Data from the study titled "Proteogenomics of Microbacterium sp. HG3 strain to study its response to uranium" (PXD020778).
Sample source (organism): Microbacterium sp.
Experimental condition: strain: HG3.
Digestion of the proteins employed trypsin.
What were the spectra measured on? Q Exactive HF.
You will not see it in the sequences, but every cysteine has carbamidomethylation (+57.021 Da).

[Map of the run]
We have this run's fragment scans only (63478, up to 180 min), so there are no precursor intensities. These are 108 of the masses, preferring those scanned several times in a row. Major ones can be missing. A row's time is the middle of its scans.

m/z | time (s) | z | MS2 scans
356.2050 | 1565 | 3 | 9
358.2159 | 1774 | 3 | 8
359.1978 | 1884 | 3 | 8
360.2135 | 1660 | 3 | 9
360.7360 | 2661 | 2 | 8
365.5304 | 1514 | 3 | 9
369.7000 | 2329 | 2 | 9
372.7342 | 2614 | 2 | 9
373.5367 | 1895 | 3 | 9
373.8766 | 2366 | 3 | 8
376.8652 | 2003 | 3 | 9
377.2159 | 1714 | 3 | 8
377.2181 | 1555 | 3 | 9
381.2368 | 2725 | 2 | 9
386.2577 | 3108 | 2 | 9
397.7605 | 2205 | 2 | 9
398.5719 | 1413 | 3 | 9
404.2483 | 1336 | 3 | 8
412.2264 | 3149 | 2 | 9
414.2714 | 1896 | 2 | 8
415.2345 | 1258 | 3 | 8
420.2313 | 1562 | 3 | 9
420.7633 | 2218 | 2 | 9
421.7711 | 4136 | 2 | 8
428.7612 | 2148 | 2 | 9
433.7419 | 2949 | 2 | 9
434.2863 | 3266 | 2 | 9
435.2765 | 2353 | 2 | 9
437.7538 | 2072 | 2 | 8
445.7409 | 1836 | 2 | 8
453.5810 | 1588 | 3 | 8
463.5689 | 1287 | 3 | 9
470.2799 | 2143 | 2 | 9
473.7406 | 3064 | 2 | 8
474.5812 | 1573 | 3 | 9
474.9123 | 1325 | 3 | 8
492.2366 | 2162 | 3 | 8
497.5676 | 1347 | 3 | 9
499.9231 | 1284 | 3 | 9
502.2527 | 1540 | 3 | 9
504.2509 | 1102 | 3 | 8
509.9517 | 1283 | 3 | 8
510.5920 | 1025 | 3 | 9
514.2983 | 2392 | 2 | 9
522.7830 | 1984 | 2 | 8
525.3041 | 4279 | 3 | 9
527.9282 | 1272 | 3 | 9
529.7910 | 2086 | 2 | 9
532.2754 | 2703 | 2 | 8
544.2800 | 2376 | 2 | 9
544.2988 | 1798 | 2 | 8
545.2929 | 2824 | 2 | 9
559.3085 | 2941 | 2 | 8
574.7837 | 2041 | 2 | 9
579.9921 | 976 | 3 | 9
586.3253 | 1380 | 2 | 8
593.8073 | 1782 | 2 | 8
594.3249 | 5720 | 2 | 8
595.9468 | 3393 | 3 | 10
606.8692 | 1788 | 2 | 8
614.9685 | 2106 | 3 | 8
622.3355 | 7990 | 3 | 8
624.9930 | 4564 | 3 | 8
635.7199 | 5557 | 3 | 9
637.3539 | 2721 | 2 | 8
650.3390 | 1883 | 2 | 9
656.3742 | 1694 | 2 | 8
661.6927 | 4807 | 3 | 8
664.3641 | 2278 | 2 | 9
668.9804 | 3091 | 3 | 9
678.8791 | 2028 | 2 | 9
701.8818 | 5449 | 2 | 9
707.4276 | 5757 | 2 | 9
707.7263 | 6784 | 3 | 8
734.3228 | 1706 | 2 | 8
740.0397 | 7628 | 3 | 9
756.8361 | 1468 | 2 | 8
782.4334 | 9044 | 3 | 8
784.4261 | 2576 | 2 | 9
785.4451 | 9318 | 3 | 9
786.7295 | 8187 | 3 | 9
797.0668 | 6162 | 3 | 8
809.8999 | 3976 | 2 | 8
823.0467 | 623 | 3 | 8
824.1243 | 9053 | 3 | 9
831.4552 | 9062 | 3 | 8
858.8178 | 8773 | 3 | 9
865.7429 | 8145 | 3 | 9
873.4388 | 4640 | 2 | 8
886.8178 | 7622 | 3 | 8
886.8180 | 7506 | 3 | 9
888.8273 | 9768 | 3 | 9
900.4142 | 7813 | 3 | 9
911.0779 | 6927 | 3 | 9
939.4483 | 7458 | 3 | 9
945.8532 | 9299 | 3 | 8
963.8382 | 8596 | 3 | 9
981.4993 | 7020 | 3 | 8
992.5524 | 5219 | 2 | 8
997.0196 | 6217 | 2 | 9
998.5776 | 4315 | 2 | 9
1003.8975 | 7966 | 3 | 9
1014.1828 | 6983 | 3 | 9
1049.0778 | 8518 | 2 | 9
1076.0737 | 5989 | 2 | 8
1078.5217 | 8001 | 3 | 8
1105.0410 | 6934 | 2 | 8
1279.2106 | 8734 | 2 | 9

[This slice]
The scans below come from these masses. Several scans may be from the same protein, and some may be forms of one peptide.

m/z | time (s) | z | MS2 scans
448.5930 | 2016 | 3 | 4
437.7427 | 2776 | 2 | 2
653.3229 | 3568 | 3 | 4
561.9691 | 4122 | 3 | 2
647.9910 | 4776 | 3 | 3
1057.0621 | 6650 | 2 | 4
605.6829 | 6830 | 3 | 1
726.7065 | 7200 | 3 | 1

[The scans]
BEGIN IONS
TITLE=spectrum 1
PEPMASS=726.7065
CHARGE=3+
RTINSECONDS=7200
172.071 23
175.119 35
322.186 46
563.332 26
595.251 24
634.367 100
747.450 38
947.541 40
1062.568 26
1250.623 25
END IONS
Assigned peaks:
175.119 → y1
322.186 → y2
563.332 → y4
634.367 → y5
747.450 → y6
947.541 → y8
1062.568 → y9
1250.623 → y11
172.071 → b2
Shortlist:
- NGDAATTIALSTDAELAQIFR	very likely

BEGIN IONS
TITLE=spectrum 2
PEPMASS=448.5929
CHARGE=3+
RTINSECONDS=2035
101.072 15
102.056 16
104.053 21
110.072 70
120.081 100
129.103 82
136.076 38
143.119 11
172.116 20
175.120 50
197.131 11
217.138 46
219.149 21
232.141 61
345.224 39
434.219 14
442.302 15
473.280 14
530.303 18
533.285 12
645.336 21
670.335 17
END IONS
Assigned peaks: -
Shortlist: unassigned

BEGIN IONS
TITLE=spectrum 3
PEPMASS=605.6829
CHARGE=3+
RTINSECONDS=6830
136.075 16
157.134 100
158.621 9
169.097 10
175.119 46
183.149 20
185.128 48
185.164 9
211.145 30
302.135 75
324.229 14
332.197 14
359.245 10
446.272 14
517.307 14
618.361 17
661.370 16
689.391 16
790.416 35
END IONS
Assigned peaks:
175.119 → y1
359.245 → y3
446.272 → y4
517.307 → y5
618.361 → y6
689.391 → y7
185.128 → b2
332.197 → b3
157.134 → a2
169.097 → int AP
183.149 → int PL-CO
211.145 → int PL
302.135 → int ETA
324.229 → int PLL
Shortlist:
- AIFAPLLVETAATASALR	very likely

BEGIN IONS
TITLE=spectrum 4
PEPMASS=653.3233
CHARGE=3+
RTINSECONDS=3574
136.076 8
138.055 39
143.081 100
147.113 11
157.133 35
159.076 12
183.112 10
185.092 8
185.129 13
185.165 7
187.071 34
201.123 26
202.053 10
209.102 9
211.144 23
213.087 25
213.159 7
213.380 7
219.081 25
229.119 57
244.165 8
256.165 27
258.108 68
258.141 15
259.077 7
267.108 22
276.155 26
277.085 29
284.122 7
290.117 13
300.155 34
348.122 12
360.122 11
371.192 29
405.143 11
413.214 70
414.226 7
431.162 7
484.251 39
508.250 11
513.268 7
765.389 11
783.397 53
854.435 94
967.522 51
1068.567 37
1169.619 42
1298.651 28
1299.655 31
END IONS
Assigned peaks:
147.113 → y1
276.155 → y2
413.214 → y3
484.251 → y4
783.397 → y7
854.435 → y8
967.522 → y9
1068.567 → y10
1169.619 → y11
1298.651 → y12
143.081 → b2
256.165 → b3
371.192 → b4
513.268 → b6
765.389 → y7-H2O
157.133 → int AL-CO
159.076 → int DA-CO
185.129 → int AL
187.071 → int DA
201.123 → int LD-CO
209.102 → int AH
219.081 → int AM[Oxidation]
229.119 → int LD
258.108 → int DAA
267.108 → int HE
277.085 → int M[Oxidation]E
290.117 → int AAM[Oxidation]
300.155 → int ALD
348.122 → int AM[Oxidation]E
405.143 → int DAAM[Oxidation]
1299.655 → y12 iso1
Shortlist:
- AALDAAM[Oxidation]ETTLAEGLAHEK	near certain

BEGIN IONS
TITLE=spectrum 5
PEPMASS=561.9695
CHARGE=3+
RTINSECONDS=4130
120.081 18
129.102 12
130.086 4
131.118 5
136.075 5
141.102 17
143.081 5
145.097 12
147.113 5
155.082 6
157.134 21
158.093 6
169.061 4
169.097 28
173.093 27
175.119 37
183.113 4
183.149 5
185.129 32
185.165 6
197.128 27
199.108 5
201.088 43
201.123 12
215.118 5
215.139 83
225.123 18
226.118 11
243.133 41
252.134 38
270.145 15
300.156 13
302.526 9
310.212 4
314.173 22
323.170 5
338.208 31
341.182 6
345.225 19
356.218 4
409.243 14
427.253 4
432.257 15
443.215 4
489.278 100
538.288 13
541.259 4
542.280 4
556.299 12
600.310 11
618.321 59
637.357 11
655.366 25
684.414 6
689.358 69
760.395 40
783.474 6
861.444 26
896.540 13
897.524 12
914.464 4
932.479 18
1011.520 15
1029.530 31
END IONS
Assigned peaks:
175.119 → y1
345.225 → y3
432.257 → y4
489.278 → y5
618.321 → y6
689.358 → y7
760.395 → y8
861.444 → y9
932.479 → y10
1029.530 → y11
243.133 → b2
356.218 → b3
427.253 → b4
556.299 → b5
655.366 → b6
158.093 → y1-NH3
600.310 → y6-H2O
914.464 → y10-H2O
1011.520 → y11-H2O
225.123 → b2-H2O
338.208 → b3-H2O
409.243 → b4-H2O
538.288 → b5-H2O
637.357 → b6-H2O
215.139 → a2
141.102 → int PA-CO
143.081 → int AA
145.097 → int AT-CO
155.082 → int AT-H2O
157.134 → int LA-CO
169.097 → int PA
173.093 → int AT
185.129 → int LA
197.128 → int VP
201.088 → int AE
252.134 → int PAT-H2O
270.145 → int PAT
300.156 → int AEV
314.173 → int LAE
341.182 → int PATA
541.259 → int PATAAE
Shortlist:
- ELLAEVPATAAEGSGLR	near certain
From: DUF3710 domain-containing protein (F6W70_08860, A0AAD3X549, Microbacterium maritypicum)

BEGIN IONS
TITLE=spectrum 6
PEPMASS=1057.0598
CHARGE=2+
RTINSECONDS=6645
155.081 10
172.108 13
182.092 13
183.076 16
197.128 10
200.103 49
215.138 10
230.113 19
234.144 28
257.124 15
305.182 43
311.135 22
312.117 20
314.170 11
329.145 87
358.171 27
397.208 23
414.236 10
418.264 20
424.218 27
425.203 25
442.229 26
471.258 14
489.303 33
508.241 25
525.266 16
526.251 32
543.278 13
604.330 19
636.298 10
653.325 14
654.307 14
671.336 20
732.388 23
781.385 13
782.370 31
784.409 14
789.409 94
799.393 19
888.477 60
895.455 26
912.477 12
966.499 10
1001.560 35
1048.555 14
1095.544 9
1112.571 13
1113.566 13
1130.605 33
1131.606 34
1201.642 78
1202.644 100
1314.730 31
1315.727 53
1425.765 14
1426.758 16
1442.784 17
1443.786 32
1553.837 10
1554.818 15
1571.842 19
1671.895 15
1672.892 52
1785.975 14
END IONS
Assigned peaks:
234.144 → y2
305.182 → y3
418.264 → y4
489.303 → y5
604.330 → y6
732.388 → y8
789.409 → y9
888.477 → y10
1001.560 → y11
1130.605 → y12
1201.642 → y13
1314.730 → y14
1442.784 → y15
1671.895 → y17
200.103 → b2
329.145 → b3
442.229 → b4
543.278 → b5
671.336 → b6
799.393 → b7
912.477 → b8
1425.765 → y15-NH3
182.092 → b2-H2O
183.076 → b2-NH3
311.135 → b3-H2O
312.117 → b3-NH3
424.218 → b4-H2O
425.203 → b4-NH3
525.266 → b5-H2O
526.251 → b5-NH3
653.325 → b6-H2O
654.307 → b6-NH3
781.385 → b7-H2O
782.370 → b7-NH3
895.455 → b8-NH3
172.108 → a2
414.236 → a4
1048.555 → parent-NH3 2+
197.128 → int IT-H2O
215.138 → int IT
230.113 → int TQ
257.124 → int QQ
314.170 → int AEI
358.171 → int TQQ
471.258 → int ITQQ
1131.606 → y12 iso1
1202.644 → y13 iso1
1426.758 → y15-NH3 iso1
Shortlist:
- QAEITQQIAEIVGGADALASK	near certain

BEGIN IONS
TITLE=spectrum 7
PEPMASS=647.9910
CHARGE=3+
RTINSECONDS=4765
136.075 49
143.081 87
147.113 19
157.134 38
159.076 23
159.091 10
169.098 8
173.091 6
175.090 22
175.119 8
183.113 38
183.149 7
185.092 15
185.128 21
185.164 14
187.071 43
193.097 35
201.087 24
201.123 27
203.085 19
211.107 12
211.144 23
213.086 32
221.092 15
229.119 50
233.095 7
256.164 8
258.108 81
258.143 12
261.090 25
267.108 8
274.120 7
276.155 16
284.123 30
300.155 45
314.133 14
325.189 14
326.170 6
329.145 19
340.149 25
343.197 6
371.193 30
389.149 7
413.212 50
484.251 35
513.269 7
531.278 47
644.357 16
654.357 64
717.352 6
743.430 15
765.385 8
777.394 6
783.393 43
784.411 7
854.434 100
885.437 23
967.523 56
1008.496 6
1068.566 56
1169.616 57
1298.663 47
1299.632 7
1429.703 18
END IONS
Relative to scan 4, this peptide measures about 16.00 Da lighter. Shared peaks include that scan's y3, y4, y7, y8, y9, y10, y11 and y12.
Assigned peaks:
147.113 → y1
276.155 → y2
413.212 → y3
484.251 → y4
654.357 → y6
783.393 → y7
854.434 → y8
967.523 → y9
1068.566 → y10
1169.616 → y11
1298.663 → y12
1429.703 → y13
143.081 → b2
256.164 → b3
371.193 → b4
513.269 → b6
258.143 → y2-H2O
765.385 → y7-H2O
777.394 → y15-H2O 2+
343.197 → a4
157.134 → int AL-CO
159.076 → int DA-CO
173.091 → int AE-CO
175.090 → int AM-CO
185.128 → int AL
187.071 → int DA
201.087 → int AE
201.123 → int LD-CO
203.085 → int AM
229.119 → int LD
233.095 → int ME-CO
258.108 → int DAA
261.090 → int ME
267.108 → int HE
274.120 → int AAM
300.155 → int ALD
389.149 → int DAAM
Shortlist:
- AALDAAMETTLAEGLAHEK	near certain

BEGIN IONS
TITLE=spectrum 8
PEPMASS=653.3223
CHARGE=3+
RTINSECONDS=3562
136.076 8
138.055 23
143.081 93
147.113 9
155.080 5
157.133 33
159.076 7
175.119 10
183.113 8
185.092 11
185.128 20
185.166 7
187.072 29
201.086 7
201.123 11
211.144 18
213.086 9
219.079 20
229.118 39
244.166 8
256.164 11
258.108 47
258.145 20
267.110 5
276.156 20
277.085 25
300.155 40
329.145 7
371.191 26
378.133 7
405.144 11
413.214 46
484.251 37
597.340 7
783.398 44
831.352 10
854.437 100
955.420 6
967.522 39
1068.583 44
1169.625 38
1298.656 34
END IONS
The same precursor as scan 4 and at about the same time. The peaks in common include that scan's y3, y4, y7, y8, y9, y10, y11 and y12.
Assigned peaks:
147.113 → y1
276.156 → y2
413.214 → y3
484.251 → y4
597.340 → y5
783.398 → y7
854.437 → y8
967.522 → y9
1068.583 → y10
1169.625 → y11
1298.656 → y12
143.081 → b2
256.164 → b3
371.191 → b4
258.145 → y2-H2O
157.133 → int AL-CO
159.076 → int DA-CO
185.128 → int AL
187.072 → int DA
201.086 → int AE
201.123 → int LD-CO
219.079 → int AM[Oxidation]
229.118 → int LD
258.108 → int DAA
267.110 → int HE
277.085 → int M[Oxidation]E
300.155 → int ALD
378.133 → int M[Oxidation]ET
405.144 → int DAAM[Oxidation]
Shortlist:
- AALDAAM[Oxidation]ETTLAEGLAHEK	near certain

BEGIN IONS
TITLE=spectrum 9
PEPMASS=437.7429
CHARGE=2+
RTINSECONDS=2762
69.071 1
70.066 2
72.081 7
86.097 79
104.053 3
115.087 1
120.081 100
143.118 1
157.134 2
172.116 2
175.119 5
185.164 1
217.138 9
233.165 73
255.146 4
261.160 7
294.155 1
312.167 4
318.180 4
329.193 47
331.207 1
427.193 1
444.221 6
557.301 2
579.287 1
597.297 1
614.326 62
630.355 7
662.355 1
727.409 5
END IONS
Assigned peaks:
175.119 → y1
329.193 → y3
444.221 → y4
557.301 → y5
614.326 → y6
727.409 → y7
261.160 → b2
318.180 → b3
255.146 → y2-NH3
312.167 → y3-NH3
427.193 → y4-NH3
597.297 → y6-NH3
233.165 → a2
70.066 → imm(P)
86.097 → imm(L/I)
120.081 → imm(F)
Shortlist:
- FIGIDGPR	near certain
From: DUF3710 domain-containing protein (F6W70_08860, A0AAD3X549, Microbacterium maritypicum)

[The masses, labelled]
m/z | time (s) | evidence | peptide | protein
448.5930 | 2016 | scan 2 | unassigned | -
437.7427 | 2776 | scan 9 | FIGIDGPR | DUF3710 domain-containing protein (A0AAD3X549)
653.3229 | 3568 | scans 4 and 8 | AALDAAM[Oxidation]ETTLAEGLAHEK | -
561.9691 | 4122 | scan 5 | ELLAEVPATAAEGSGLR | DUF3710 domain-containing protein (A0AAD3X549)
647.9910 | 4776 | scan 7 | AALDAAMETTLAEGLAHEK | -
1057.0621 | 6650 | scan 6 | QAEITQQIAEIVGGADALASK | -
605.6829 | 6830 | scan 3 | AIFAPLLVETAATASALR | -
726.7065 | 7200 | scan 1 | NGDAATTIALSTDAELAQIFR | -

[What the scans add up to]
- Scans 5 and 9: 2 peptides of DUF3710 domain-containing protein (F6W70_08860, A0AAD3X549, Microbacterium maritypicum). These scans cover residues 114-130 and 134-141 of its 195 residues.